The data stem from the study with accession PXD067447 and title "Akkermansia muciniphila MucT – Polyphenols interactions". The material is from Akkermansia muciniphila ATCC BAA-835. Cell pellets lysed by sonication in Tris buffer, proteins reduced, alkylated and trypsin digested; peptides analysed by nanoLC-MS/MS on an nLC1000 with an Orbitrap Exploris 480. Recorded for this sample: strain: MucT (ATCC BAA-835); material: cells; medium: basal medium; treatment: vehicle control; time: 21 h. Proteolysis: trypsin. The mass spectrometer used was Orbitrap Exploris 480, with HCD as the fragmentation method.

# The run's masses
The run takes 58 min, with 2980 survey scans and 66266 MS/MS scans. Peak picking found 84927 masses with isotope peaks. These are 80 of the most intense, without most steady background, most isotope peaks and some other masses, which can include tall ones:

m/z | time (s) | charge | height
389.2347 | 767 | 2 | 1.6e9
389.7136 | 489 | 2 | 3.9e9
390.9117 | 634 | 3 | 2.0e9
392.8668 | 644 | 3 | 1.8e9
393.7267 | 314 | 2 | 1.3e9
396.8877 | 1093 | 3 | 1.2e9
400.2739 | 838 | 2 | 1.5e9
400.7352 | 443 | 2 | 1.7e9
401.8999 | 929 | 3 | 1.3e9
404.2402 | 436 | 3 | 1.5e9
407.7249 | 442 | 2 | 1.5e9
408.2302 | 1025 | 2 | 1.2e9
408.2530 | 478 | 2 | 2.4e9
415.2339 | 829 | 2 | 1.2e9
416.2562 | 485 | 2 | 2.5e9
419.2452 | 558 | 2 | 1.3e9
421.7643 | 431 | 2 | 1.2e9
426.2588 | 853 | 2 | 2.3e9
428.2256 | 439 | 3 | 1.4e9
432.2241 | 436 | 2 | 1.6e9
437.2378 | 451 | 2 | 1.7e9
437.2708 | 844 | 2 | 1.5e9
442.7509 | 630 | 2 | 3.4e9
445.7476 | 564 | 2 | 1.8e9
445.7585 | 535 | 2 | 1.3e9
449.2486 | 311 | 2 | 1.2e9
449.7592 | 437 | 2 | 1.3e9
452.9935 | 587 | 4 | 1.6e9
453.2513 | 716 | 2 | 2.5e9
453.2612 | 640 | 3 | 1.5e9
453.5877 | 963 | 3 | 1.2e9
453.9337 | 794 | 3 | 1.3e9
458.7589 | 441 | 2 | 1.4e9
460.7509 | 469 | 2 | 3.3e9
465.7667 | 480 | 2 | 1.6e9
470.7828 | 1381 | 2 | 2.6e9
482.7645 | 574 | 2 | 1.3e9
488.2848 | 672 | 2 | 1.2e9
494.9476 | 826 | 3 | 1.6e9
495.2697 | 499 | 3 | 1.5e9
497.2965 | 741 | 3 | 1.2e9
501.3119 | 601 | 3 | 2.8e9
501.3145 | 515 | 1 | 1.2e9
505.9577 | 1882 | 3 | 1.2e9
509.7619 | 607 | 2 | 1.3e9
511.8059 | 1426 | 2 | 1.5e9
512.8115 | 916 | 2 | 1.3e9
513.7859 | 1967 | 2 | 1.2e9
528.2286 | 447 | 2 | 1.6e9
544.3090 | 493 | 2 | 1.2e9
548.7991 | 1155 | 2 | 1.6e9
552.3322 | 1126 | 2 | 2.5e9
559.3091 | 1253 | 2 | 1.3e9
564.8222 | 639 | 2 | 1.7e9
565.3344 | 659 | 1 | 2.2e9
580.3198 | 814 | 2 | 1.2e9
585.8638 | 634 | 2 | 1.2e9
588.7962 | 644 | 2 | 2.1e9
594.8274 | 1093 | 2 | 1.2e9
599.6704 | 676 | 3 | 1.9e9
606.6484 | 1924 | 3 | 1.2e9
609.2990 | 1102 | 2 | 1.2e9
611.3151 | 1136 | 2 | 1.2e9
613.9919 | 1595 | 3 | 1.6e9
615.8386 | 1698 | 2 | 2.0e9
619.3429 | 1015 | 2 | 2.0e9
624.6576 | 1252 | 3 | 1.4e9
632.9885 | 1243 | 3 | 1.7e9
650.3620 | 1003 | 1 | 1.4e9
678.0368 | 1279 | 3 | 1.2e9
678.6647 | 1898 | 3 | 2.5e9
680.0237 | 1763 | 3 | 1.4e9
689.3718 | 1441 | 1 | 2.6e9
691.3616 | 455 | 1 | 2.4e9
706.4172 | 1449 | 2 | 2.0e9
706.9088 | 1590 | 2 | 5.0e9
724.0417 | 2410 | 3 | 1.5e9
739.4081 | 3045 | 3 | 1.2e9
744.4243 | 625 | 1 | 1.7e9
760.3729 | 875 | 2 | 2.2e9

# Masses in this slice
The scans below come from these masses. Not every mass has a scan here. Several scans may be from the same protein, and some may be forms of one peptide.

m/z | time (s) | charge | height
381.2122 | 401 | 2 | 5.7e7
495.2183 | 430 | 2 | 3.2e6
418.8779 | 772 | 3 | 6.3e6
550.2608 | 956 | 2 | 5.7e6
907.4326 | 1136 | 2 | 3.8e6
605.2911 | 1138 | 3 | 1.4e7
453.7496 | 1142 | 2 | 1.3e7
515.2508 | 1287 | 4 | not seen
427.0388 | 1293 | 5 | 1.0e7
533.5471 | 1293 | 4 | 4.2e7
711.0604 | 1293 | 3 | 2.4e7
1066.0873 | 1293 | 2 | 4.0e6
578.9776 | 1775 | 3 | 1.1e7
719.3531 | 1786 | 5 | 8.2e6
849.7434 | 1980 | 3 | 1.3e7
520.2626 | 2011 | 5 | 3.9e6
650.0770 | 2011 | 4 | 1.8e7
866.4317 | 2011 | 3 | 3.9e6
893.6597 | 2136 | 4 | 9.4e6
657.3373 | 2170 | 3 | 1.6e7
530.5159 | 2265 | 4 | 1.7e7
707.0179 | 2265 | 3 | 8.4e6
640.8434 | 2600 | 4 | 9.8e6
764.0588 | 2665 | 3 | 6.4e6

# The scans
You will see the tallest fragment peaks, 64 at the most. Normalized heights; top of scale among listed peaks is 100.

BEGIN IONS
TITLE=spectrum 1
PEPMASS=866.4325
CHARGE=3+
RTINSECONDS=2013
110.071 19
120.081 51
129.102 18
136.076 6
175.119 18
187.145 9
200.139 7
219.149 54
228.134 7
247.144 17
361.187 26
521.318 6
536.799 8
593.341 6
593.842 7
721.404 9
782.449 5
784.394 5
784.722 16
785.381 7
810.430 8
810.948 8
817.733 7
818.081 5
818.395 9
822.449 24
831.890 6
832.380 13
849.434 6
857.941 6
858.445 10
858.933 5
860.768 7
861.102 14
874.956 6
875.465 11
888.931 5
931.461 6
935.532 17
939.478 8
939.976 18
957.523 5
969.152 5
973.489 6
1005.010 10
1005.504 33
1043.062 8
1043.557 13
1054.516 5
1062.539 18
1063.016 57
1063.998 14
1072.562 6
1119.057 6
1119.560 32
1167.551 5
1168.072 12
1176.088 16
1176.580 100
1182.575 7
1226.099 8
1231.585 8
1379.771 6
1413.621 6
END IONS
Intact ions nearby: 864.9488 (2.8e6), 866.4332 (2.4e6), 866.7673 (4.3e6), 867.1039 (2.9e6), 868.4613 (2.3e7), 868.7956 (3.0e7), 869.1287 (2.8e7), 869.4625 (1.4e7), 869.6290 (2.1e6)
Ion assignments:
175.119 → y1
521.318 → y4
721.404 → y6
822.449 → y7
935.532 → y8
536.799 → y9(2+)
593.341 → y10(2+)
810.430 → y13(2+)
874.956 → y14(2+)
939.478 → y15(2+)
1005.010 → y16(2+)
1119.057 → y18(2+)
1176.088 → y19(2+)
247.144 → b2
361.187 → b3
831.890 → b13(2+)
1167.551 → y19-NH3(2+)
219.149 → a2
860.768 → precursor-NH3(3+)
110.071 → imm. H
120.081 → imm. F
136.076 → imm. Y
593.842 → y10(2+) 13C
861.102 → precursor-NH3(3+) 13C
875.465 → y14(2+) 13C
Proposed sequence: FVNLDMEEYRDLHLTAEAFKR
P(correct): 99%

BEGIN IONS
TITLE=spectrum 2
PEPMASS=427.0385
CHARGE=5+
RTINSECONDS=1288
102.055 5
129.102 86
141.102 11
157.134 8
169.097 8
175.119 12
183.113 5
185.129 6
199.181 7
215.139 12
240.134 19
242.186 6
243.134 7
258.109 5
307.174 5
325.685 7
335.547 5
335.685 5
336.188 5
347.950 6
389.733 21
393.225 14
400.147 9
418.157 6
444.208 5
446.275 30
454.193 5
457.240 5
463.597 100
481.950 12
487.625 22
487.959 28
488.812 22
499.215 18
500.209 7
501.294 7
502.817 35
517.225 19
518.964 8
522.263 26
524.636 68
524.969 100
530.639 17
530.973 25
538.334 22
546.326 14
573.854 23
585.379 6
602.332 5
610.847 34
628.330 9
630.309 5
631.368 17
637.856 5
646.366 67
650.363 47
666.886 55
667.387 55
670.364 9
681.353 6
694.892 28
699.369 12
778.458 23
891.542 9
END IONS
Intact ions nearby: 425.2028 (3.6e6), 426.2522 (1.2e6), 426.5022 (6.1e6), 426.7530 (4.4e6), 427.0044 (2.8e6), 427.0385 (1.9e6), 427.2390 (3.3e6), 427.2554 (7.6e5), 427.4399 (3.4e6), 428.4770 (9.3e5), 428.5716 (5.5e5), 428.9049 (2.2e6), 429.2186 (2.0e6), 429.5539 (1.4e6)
Ion assignments:
175.119 → y1
488.812 → y8(2+)
546.326 → y9(2+)
610.847 → y10(2+)
646.366 → y11(2+)
694.892 → y12(2+)
463.597 → y12(3+)
501.294 → y13(3+)
418.157 → b4
517.225 → b5
630.309 → b6
602.332 → y10-NH3(2+)
637.856 → y11-NH3(2+)
400.147 → b4-H2O
499.215 → b5-H2O
102.055 → a1
Proposed sequence: ESSNVILPAEDGKLRPHLR
P(correct): 99%
Probable second peptide in the scan: IEKADAALLKKEFAR (4+), giving b2 243.134, y3 393.225, b6 628.330, y5 650.363, b7 699.369, y6 778.458, y7 891.542

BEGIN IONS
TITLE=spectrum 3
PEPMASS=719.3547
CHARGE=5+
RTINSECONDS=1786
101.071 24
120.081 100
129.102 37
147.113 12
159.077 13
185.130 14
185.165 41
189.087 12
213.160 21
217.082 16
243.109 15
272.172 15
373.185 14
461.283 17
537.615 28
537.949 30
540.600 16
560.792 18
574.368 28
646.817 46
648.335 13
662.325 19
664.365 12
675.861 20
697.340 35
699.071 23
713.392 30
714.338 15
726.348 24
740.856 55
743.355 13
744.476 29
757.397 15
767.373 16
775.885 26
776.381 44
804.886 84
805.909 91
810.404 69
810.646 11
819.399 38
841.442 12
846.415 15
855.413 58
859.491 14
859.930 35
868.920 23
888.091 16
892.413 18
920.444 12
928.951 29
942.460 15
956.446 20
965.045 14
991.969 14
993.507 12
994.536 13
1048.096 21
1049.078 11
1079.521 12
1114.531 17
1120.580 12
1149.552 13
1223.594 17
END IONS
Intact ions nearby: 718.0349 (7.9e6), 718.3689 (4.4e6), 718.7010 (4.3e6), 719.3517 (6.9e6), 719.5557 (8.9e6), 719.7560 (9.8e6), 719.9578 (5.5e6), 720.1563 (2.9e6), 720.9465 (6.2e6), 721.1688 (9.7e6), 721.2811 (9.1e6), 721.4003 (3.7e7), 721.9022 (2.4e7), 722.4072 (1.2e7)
Ion assignments:
993.507 → y8
675.861 → y12(2+)
757.397 → y13(2+)
805.909 → y14(2+)
537.615 → y14(3+)
841.442 → y15(2+)
243.109 → b3
892.413 → b17(2+)
956.446 → b18(2+)
991.969 → b19(2+)
726.348 → b14-H2O(2+)
101.071 → a2
537.949 → y14(3+) 13C
Proposed sequence: GANLAMEKVEASMHGWAQAPYGTKAQVDANYKR
P(correct): 60%

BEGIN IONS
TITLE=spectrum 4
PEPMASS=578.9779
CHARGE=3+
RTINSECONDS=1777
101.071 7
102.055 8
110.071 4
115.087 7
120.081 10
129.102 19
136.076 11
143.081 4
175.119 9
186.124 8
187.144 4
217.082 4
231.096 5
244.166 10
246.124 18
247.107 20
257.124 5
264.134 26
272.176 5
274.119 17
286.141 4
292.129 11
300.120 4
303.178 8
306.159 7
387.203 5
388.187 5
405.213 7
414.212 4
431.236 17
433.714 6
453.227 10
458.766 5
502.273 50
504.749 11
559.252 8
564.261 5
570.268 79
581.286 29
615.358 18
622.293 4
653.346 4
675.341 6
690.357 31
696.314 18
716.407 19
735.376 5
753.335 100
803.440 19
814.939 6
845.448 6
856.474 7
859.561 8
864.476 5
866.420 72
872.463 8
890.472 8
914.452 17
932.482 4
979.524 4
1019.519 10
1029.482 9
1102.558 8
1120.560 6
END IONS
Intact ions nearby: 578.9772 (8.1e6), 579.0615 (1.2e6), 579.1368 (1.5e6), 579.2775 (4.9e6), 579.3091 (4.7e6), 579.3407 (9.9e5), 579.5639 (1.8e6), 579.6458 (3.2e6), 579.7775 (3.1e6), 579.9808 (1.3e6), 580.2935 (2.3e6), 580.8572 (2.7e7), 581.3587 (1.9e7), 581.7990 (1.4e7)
Ion assignments:
175.119 → y1
431.236 → y4
502.273 → y5
615.358 → y6
716.407 → y7
845.448 → y8
932.482 → y9
690.357 → b6
803.440 → b7
890.472 → b8
1019.519 → b9
1120.560 → b10
414.212 → y4-NH3
872.463 → b8-H2O
1102.558 → b10-H2O
257.124 → ANA internal
102.055 → imm. E
120.081 → imm. F
Proposed sequence: FLRGTDISETLANAAR
P(correct): 99%
Probable second peptide in the scan: QYLGDQFRM (2+), giving b2 292.129, y2 306.159, b3 405.213, y3 453.227, y4 581.286, y5 696.314, y6 753.335, y7 866.420, y8 1029.482

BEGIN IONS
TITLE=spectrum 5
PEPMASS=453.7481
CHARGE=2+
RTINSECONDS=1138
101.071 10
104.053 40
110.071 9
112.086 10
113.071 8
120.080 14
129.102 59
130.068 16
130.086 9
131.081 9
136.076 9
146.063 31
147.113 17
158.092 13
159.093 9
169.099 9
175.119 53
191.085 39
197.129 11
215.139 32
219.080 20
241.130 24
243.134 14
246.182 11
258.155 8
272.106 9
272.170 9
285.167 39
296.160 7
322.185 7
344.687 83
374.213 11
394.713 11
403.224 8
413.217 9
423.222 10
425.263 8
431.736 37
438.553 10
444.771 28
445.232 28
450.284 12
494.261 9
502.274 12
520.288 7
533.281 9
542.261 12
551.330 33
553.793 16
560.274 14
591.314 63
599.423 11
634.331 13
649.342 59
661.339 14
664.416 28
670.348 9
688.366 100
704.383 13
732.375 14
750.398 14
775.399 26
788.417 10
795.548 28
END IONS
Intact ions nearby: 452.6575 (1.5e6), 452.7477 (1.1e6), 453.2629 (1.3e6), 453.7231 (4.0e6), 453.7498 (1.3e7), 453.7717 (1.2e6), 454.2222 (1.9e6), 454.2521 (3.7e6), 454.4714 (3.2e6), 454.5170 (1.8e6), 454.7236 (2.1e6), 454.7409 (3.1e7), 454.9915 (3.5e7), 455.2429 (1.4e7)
Ion assignments:
175.119 → y1
374.213 → y4
533.281 → b4
661.339 → b6
732.375 → b7
158.092 → y1-NH3
285.167 → y3-H2O
704.383 → a7
445.232 → precursor-NH3(2+)
112.086 → imm. R-NH3
136.076 → imm. Y
Proposed sequence: RNVYAGAR
P(correct): 35%
Other contenders: KFLMDPR (confidence 10%)
Probable second peptide in the scan: MSPPAFEK (2+), giving y1 147.113, b2 219.080, y3 423.222, y4 494.261, y5 591.314, y6 688.366, y7 775.399

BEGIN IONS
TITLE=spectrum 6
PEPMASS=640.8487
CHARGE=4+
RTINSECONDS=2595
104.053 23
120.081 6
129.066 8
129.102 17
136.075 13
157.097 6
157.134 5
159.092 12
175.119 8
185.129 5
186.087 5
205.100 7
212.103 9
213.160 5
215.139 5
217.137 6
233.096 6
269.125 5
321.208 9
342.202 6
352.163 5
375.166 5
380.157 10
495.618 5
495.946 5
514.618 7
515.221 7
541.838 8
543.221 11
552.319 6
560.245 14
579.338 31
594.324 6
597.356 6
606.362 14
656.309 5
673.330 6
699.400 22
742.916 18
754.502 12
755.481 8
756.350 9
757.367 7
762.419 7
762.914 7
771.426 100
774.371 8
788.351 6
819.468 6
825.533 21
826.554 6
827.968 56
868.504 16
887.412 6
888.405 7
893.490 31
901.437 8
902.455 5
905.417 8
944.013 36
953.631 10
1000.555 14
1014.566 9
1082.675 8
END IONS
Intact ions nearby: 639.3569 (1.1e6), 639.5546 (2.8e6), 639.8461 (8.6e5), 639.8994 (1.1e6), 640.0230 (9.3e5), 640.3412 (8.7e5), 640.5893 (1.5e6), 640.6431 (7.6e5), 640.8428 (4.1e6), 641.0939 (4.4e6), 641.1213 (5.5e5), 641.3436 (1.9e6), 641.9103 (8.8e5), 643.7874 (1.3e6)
Ion assignments:
175.119 → y1
321.208 → y5(2+)
754.502 → y6
825.533 → y7
953.631 → y8
1082.675 → y9
541.838 → y9(2+)
606.362 → y10(2+)
699.400 → y11(2+)
742.916 → y12(2+)
495.618 → y12(3+)
771.426 → y13(2+)
514.618 → y13(3+)
827.968 → y14(2+)
552.319 → y14(3+)
893.490 → y15(2+)
944.013 → y16(2+)
1000.555 → y17(2+)
594.324 → y20(4+)
129.066 → b2
186.087 → b3
560.245 → b6
673.330 → b7
774.371 → b8
905.417 → b9
597.356 → y10-H2O(2+)
762.419 → y13-H2O(2+)
762.914 → y13-NH3(2+)
380.157 → b5-NH3
543.221 → b6-NH3
656.309 → b7-NH3
887.412 → b9-H2O
888.405 → b9-NH3
157.134 → AL-CO internal
185.129 → AL internal
205.100 → TM-CO internal
212.103 → PN internal
215.139 → LT internal
233.096 → TM internal
269.125 → GPN internal
375.166 → PNY internal
104.053 → imm. M
136.075 → imm. Y
159.092 → imm. W
Proposed sequence: AGGPNYLTMLGSWEEKALPQKLR isolated at M+1
P(correct): 90%

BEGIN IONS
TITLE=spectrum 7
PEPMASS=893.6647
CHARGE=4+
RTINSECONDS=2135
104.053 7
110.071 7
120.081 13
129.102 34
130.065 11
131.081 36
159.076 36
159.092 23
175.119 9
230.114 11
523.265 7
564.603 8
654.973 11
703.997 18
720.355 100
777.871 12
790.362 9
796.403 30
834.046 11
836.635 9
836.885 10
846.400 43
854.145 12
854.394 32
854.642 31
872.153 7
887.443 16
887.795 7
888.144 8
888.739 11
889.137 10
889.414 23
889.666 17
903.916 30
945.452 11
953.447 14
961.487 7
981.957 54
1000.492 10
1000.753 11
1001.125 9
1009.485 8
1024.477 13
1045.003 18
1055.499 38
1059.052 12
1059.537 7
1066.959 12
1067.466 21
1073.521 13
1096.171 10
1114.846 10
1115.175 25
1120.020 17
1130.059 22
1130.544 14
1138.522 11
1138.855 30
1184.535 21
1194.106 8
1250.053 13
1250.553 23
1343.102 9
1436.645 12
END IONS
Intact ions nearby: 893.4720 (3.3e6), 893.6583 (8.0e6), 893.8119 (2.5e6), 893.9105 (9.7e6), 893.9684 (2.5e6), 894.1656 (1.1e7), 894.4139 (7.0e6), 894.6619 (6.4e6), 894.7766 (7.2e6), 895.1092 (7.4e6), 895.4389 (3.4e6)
Ion assignments:
175.119 → y1
720.355 → y12(2+)
777.871 → y13(2+)
846.400 → y14(2+)
564.603 → y14(3+)
903.916 → y15(2+)
953.447 → y16(2+)
981.957 → y17(2+)
654.973 → y17(3+)
1055.499 → y18(2+)
703.997 → y18(3+)
1120.020 → y19(2+)
1184.535 → y20(2+)
1250.053 → y21(2+)
1343.102 → y22(2+)
1114.846 → y28(3+)
1138.522 → y29(3+)
854.145 → y29(4+)
159.076 → b2
230.114 → b3
887.443 → b9
1073.521 → b10
1066.959 → b19(2+)
131.081 → a2
889.414 → precursor-NH3(4+)
104.053 → imm. M
110.071 → imm. H
120.081 → imm. F
159.092 → imm. W
854.394 → y29(4+) 13C
854.642 → y29(4+) 13C2
889.666 → precursor-NH3(4+) 13C
1067.466 → b19(2+) 13C
1115.175 → y28(3+) 13C
1138.855 → y29(3+) 13C
1250.553 → y21(2+) 13C
Proposed sequence: SAAGSQAKWWMEEFGVDHDPSRVYGENNTFR
P(correct): 90%

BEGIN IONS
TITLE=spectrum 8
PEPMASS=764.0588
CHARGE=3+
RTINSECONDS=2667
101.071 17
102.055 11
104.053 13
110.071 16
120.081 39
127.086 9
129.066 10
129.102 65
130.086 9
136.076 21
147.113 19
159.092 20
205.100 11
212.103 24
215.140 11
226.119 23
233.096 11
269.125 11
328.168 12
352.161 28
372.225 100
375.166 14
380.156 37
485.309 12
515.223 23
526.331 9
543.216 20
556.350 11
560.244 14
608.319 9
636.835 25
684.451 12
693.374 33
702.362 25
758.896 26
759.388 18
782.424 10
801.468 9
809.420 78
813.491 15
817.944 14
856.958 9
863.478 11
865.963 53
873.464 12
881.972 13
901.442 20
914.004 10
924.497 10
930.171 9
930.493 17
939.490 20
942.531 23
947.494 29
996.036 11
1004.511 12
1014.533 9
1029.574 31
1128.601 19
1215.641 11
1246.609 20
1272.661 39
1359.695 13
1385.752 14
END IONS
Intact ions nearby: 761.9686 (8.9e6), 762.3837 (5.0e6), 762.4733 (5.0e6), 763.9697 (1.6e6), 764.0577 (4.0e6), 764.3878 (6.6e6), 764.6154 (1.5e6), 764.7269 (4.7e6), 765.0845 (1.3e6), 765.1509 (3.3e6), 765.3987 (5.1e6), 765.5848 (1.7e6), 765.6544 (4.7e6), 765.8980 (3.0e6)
Ion assignments:
147.113 → y1
372.225 → y3
485.309 → y4
556.350 → y5
813.491 → y7
942.531 → y8
1128.601 → y9
1215.641 → y10
608.319 → y10(2+)
1272.661 → y11
636.835 → y11(2+)
1385.752 → y12
693.374 → y12(2+)
758.896 → y13(2+)
809.420 → y14(2+)
865.963 → y15(2+)
947.494 → y16(2+)
1004.511 → y17(2+)
702.362 → y18(3+)
129.066 → b2
560.244 → b6
129.102 → y1-H2O
130.086 → y1-NH3
856.958 → y15-H2O(2+)
380.156 → b5-NH3
543.216 → b6-NH3
101.071 → a2
205.100 → TM-CO internal
212.103 → PN internal
215.140 → LT internal
226.119 → PQ internal
233.096 → TM internal
269.125 → GPN internal
375.166 → PNY internal
102.055 → imm. E
104.053 → imm. M
136.076 → imm. Y
159.092 → imm. W
Proposed sequence: AGGPNYLTMLGSWEEKALPQK
P(correct): 99%

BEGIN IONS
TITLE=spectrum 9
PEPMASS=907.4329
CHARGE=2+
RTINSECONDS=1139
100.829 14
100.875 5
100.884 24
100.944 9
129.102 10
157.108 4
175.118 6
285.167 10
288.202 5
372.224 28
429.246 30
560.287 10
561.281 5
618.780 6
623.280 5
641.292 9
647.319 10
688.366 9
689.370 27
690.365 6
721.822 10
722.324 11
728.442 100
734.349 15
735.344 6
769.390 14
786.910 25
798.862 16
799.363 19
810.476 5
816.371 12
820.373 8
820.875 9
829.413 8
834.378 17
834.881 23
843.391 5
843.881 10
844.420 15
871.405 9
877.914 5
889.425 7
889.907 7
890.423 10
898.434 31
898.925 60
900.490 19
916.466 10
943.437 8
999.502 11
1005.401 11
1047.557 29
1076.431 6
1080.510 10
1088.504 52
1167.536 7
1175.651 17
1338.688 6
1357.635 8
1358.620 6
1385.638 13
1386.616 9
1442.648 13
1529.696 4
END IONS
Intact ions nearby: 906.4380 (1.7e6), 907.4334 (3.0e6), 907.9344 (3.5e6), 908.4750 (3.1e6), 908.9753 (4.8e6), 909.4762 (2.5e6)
Ion assignments:
372.224 → y4
429.246 → y5
560.287 → y6
647.319 → y7
734.349 → y8
871.405 → y9
1529.696 → y15
285.167 → b2
829.413 → b7
1080.510 → b9
1167.536 → b10
1442.648 → b13
721.822 → b13(2+)
798.862 → b15(2+)
834.378 → b16(2+)
129.102 → y1-H2O
820.373 → y16-H2O(2+)
820.875 → y16-NH3(2+)
618.780 → b11-H2O(2+)
898.434 → precursor-H2O(2+)
898.925 → precursor-NH3(2+)
722.324 → b13(2+) 13C
799.363 → b15(2+) 13C
834.881 → b16(2+) 13C
Proposed sequence: RQPFGGWNHSSMGPGAK
P(correct): 99%

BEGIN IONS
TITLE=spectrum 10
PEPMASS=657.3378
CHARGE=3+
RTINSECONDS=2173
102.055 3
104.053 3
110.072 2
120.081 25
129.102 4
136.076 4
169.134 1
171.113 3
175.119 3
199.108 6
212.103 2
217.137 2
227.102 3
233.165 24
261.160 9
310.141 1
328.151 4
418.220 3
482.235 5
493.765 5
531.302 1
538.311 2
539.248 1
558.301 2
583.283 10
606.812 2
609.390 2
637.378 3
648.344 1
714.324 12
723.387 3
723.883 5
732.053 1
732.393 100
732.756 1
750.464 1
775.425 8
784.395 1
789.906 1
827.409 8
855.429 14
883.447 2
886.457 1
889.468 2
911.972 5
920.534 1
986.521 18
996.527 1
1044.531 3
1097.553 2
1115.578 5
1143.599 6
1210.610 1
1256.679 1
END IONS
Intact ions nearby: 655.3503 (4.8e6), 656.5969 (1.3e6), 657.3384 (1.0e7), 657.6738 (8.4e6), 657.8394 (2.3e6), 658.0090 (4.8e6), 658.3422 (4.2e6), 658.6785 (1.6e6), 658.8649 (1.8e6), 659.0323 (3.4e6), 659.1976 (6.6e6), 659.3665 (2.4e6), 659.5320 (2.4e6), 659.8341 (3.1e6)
Ion assignments:
175.119 → y1
482.235 → y4
583.283 → y5
714.324 → y6
827.409 → y7
732.393 → y13(2+)
789.906 → y14(2+)
855.429 → y15(2+)
911.972 → y16(2+)
261.160 → b2
1044.531 → b9
1143.599 → b10
1256.679 → b11
723.387 → y13-H2O(2+)
723.883 → y13-NH3(2+)
233.165 → a2
538.311 → PRLNG internal
637.378 → PRLNGV internal
104.053 → imm. M
120.081 → imm. F
136.076 → imm. Y
Proposed sequence: FLMDPRLNGVIMTGSYR
P(correct): 99%

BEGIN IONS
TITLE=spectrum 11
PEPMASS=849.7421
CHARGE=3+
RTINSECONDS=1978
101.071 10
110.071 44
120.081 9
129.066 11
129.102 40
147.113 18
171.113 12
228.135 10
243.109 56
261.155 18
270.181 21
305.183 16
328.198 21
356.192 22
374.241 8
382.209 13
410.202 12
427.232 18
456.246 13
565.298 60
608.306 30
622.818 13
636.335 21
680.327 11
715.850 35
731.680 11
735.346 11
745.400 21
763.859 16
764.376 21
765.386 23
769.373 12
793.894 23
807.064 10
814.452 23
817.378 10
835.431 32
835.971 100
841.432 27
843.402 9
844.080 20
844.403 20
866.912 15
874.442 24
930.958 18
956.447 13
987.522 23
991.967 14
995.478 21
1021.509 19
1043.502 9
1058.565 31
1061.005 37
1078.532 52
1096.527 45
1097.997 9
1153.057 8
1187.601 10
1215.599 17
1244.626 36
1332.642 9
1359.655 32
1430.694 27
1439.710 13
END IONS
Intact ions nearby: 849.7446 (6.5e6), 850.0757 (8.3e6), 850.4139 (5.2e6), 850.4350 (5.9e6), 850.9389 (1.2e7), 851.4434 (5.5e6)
Ion assignments:
147.113 → y1
305.183 → y3
565.298 → y5
636.335 → y6
835.431 → y8
1021.509 → y9
1078.532 → y10
1215.599 → y11
608.306 → y11(2+)
817.378 → y15(2+)
866.912 → y16(2+)
930.958 → y17(2+)
995.478 → y18(2+)
1061.005 → y19(2+)
1096.527 → y20(2+)
1153.057 → y21(2+)
129.066 → b2
243.109 → b3
356.192 → b4
427.232 → b5
1332.642 → b13
735.346 → b14(2+)
763.859 → b15(2+)
956.447 → b18(2+)
991.967 → b19(2+)
129.102 → y1-H2O
410.202 → b5-NH3
101.071 → a2
328.198 → a4
228.135 → NL internal
110.071 → imm. H
Proposed sequence: GANLAMEKVEASMHGWAQAPYGTK
P(correct): 99%
Probable second peptide in the scan: LGVADGEALEHSFLNK (2+), giving b2 171.113, y2 261.155, b3 270.181, y3 374.241, b5 456.246, y6 745.400, y7 874.442, y8 987.522, y9 1058.565, y10 1187.601, y11 1244.626, y12 1359.655, y13 1430.694, b14 1439.710

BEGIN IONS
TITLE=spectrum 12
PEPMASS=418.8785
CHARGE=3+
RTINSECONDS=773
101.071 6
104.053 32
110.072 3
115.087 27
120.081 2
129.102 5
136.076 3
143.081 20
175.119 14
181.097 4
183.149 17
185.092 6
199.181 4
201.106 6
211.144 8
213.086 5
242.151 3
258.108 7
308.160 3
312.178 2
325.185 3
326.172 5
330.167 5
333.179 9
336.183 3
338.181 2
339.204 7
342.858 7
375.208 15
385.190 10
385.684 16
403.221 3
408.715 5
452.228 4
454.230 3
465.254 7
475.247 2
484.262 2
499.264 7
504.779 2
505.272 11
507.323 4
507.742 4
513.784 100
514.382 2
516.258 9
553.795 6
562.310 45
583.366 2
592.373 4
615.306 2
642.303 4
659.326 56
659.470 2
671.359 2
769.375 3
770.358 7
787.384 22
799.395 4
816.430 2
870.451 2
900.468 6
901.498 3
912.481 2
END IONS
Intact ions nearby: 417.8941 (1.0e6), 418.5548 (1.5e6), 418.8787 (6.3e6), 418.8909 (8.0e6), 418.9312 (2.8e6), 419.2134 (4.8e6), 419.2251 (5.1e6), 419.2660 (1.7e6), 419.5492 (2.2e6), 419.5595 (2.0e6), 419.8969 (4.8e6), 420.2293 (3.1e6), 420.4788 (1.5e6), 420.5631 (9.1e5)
Ion assignments:
175.119 → y1
338.181 → y2
659.326 → y5
330.167 → y5(2+)
787.384 → y6
900.468 → y7
499.264 → y8(2+)
333.179 → y8(3+)
143.081 → b2
258.108 → b3
642.303 → y5-NH3
769.375 → y6-H2O
770.358 → y6-NH3
385.190 → y6-H2O(2+)
385.684 → y6-NH3(2+)
115.087 → a2
326.172 → DPI internal
339.204 → PIQ internal
454.230 → DPIQ internal
101.071 → imm. Q
110.072 → imm. H
136.076 → imm. Y
Proposed sequence: AADPIQPSHYR
P(correct): 99%

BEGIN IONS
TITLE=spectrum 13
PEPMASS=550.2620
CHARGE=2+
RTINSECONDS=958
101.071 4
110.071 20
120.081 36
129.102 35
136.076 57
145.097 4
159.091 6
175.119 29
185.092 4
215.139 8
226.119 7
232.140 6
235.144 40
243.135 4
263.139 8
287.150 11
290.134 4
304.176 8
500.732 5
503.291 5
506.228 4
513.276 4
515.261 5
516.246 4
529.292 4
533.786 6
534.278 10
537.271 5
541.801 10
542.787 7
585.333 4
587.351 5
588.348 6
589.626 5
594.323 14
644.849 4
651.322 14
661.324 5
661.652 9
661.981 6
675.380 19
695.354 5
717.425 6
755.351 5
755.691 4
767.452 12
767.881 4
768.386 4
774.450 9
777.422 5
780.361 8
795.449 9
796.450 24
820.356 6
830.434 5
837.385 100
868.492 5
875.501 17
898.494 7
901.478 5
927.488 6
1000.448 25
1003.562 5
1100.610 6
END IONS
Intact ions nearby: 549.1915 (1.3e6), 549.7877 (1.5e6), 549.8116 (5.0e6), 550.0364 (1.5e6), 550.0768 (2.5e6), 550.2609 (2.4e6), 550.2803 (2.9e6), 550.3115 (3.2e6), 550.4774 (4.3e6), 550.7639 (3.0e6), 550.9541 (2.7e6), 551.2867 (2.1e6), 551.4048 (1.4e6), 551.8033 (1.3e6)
Ion assignments:
175.119 → y1
651.322 → y5
780.361 → y6
837.385 → y7
1000.448 → y8
500.732 → y8(2+)
263.139 → b2
304.176 → y2-H2O
820.356 → y7-NH3
235.144 → a2
120.081 → imm. F
136.076 → imm. Y
Proposed sequence: VYGENNTFR
P(correct): 99%
Probable second peptide in the scan: GGFTTSPQTVSGVKER (3+), giving y5 588.348, y6 675.380, y7 774.450, y10 1100.610

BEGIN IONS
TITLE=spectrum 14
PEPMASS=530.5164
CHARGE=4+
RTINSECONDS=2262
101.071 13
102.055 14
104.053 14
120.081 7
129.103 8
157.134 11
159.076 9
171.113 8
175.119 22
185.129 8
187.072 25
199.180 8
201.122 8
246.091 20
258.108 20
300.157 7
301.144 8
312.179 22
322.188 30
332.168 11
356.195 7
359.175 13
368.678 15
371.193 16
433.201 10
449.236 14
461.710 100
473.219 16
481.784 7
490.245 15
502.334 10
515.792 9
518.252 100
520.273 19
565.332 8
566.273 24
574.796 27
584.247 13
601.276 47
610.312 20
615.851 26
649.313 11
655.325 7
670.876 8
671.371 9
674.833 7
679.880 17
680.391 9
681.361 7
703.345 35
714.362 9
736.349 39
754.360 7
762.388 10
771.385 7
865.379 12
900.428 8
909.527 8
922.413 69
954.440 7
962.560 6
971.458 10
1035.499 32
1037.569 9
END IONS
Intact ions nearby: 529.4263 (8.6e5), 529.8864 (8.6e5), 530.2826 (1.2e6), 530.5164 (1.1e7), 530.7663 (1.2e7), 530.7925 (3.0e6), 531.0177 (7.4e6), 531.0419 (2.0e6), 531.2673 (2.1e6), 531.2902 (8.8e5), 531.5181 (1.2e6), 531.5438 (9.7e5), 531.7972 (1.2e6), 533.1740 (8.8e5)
Ion assignments:
175.119 → y1
312.179 → y2
449.236 → y3
520.273 → y4
649.313 → y5
736.349 → y6
368.678 → y6(2+)
433.201 → y7(2+)
922.413 → y8
461.710 → y8(2+)
1035.499 → y9
518.252 → y9(2+)
574.796 → y10(2+)
610.312 → y11(2+)
674.833 → y12(2+)
703.345 → y13(2+)
246.091 → b2
359.175 → b3
473.219 → b4
601.276 → b5
714.362 → b6
771.385 → b7
900.428 → b8
971.458 → b9
584.247 → b5-NH3
754.360 → b7-NH3
954.440 → b9-NH3
157.134 → AI-CO internal
159.076 → GE-CO internal
171.113 → LG internal
185.129 → AI internal
187.072 → GE internal
258.108 → GEA internal
300.157 → LGE internal
356.195 → INQ internal
371.193 → LGEA internal
101.071 → imm. Q
102.055 → imm. E
104.053 → imm. M
Proposed sequence: MNINQLGEAILGESEAHHR
P(correct): 99%

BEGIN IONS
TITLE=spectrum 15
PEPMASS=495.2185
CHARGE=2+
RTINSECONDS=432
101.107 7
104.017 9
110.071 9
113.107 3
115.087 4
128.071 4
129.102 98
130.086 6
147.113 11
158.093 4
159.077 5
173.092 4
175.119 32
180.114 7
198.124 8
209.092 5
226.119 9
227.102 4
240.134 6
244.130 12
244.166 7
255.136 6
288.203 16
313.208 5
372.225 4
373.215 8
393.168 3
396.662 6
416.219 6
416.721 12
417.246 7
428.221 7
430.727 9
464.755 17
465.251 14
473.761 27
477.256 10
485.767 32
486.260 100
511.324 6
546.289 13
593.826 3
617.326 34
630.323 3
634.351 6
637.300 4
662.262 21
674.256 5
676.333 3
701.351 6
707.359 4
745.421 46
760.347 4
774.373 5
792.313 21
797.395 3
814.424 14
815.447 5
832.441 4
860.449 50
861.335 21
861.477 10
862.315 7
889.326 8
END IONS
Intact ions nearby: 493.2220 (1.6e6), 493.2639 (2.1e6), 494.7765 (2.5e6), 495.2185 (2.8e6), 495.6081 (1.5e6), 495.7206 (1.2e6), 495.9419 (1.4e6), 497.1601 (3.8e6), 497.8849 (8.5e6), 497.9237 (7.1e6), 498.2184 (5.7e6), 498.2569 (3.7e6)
Ion assignments: none
Proposed sequence: unidentified

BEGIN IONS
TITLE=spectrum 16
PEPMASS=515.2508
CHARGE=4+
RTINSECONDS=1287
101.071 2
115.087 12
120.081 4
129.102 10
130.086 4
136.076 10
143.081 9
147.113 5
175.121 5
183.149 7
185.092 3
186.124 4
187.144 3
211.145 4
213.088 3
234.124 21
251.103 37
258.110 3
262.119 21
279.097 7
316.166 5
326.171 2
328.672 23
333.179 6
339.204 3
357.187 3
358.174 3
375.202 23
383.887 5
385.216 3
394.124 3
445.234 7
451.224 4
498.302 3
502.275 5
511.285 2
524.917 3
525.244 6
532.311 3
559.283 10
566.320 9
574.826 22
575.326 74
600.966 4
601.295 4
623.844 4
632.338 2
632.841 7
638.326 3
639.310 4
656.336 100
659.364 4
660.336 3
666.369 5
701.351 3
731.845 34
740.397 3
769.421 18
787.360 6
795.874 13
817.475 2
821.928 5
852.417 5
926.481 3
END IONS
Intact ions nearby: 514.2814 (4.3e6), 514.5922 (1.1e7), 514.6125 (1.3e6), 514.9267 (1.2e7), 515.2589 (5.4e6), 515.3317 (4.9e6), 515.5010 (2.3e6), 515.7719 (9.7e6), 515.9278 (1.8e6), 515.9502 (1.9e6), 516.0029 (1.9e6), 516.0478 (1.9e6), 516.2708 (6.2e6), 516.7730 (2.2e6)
Against scan 12, the neutral mass is about 803.36 Da heavier. Recurring here: that scan's b2, b3 and y1. Shifted by that mass, divided by the ion's charge: scan 12's y5(2+) to 731.845 (y12(2+) here), y8(3+) to 600.966 (y15(3+) here).
Ion assignments:
175.121 → y1
731.845 → y12(2+)
795.874 → y13(2+)
852.417 → y14(2+)
600.966 → y15(3+)
639.310 → y16(3+)
143.081 → b2
258.110 → b3
451.224 → b12(3+)
787.360 → y13-NH3(2+)
115.087 → a2
101.071 → imm. Q
120.081 → imm. F
136.076 → imm. Y
601.295 → y15(3+) 13C
Proposed sequence: AADPIQPSHYRDAFANER
P(correct): 90%
Probable second peptide in the scan: NFLPPESAR (2+), giving b2 262.119, b3 375.202, y5 559.283, y6 656.336, y7 769.421

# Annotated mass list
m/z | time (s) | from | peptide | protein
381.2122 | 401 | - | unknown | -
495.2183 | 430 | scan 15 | unknown | -
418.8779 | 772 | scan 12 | AADPIQPSHYR | L-glutamate gamma-semialdehyde dehydrogenase (B2UPA5)
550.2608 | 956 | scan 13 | VYGENNTFR | L-glutamate gamma-semialdehyde dehydrogenase (B2UPA5)
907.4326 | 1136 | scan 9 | RQPFGGWNHSSMGPGAK | L-glutamate gamma-semialdehyde dehydrogenase (B2UPA5)
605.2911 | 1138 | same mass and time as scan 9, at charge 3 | RQPFGGWNHSSMGPGAK | L-glutamate gamma-semialdehyde dehydrogenase (B2UPA5)
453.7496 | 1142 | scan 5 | RNVYAGAR (only a guess) | -
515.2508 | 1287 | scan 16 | AADPIQPSHYRDAFANER | L-glutamate gamma-semialdehyde dehydrogenase (B2UPA5)
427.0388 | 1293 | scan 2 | ESSNVILPAEDGKLRPHLR | L-glutamate gamma-semialdehyde dehydrogenase (B2UPA5)
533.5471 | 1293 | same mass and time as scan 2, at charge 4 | ESSNVILPAEDGKLRPHLR | L-glutamate gamma-semialdehyde dehydrogenase (B2UPA5)
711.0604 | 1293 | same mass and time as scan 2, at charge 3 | ESSNVILPAEDGKLRPHLR | L-glutamate gamma-semialdehyde dehydrogenase (B2UPA5)
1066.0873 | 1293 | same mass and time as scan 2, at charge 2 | ESSNVILPAEDGKLRPHLR | L-glutamate gamma-semialdehyde dehydrogenase (B2UPA5)
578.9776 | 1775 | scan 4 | FLRGTDISETLANAAR | L-glutamate gamma-semialdehyde dehydrogenase (B2UPA5)
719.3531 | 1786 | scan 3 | GANLAMEKVEASMHGWAQAPYGTKAQVDANYKR (uncertain) | L-glutamate gamma-semialdehyde dehydrogenase (B2UPA5), if the peptide is right
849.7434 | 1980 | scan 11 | GANLAMEKVEASMHGWAQAPYGTK | L-glutamate gamma-semialdehyde dehydrogenase (B2UPA5)
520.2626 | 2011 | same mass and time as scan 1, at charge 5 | FVNLDMEEYRDLHLTAEAFKR | L-glutamate gamma-semialdehyde dehydrogenase (B2UPA5)
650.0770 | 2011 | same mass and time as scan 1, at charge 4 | FVNLDMEEYRDLHLTAEAFKR | L-glutamate gamma-semialdehyde dehydrogenase (B2UPA5)
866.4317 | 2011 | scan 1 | FVNLDMEEYRDLHLTAEAFKR | L-glutamate gamma-semialdehyde dehydrogenase (B2UPA5)
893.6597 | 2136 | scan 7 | SAAGSQAKWWMEEFGVDHDPSRVYGENNTFR | L-glutamate gamma-semialdehyde dehydrogenase (B2UPA5)
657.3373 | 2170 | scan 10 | FLMDPRLNGVIMTGSYR | L-glutamate gamma-semialdehyde dehydrogenase (B2UPA5)
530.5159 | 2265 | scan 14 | MNINQLGEAILGESEAHHR | L-glutamate gamma-semialdehyde dehydrogenase (B2UPA5)
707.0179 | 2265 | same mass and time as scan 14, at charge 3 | MNINQLGEAILGESEAHHR | L-glutamate gamma-semialdehyde dehydrogenase (B2UPA5)
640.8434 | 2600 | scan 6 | AGGPNYLTMLGSWEEKALPQKLR isolated at M+1 | L-glutamate gamma-semialdehyde dehydrogenase (B2UPA5)
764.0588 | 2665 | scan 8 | AGGPNYLTMLGSWEEKALPQK | L-glutamate gamma-semialdehyde dehydrogenase (B2UPA5)

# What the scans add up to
- Scans 1, 2, 4, 6, 7, 8, 9, 10, 11, 12, 13, 14 and 16: 13 peptides of L-glutamate gamma-semialdehyde dehydrogenase (Amuc_2066, B2UPA5). These scans cover residues 132-150, 159-177, 243-263, 315-338, 486-503, 729-745, 958-997, 1023-1053 and 1128-1143 of its 1193 residues. Scan 3 may belong here too.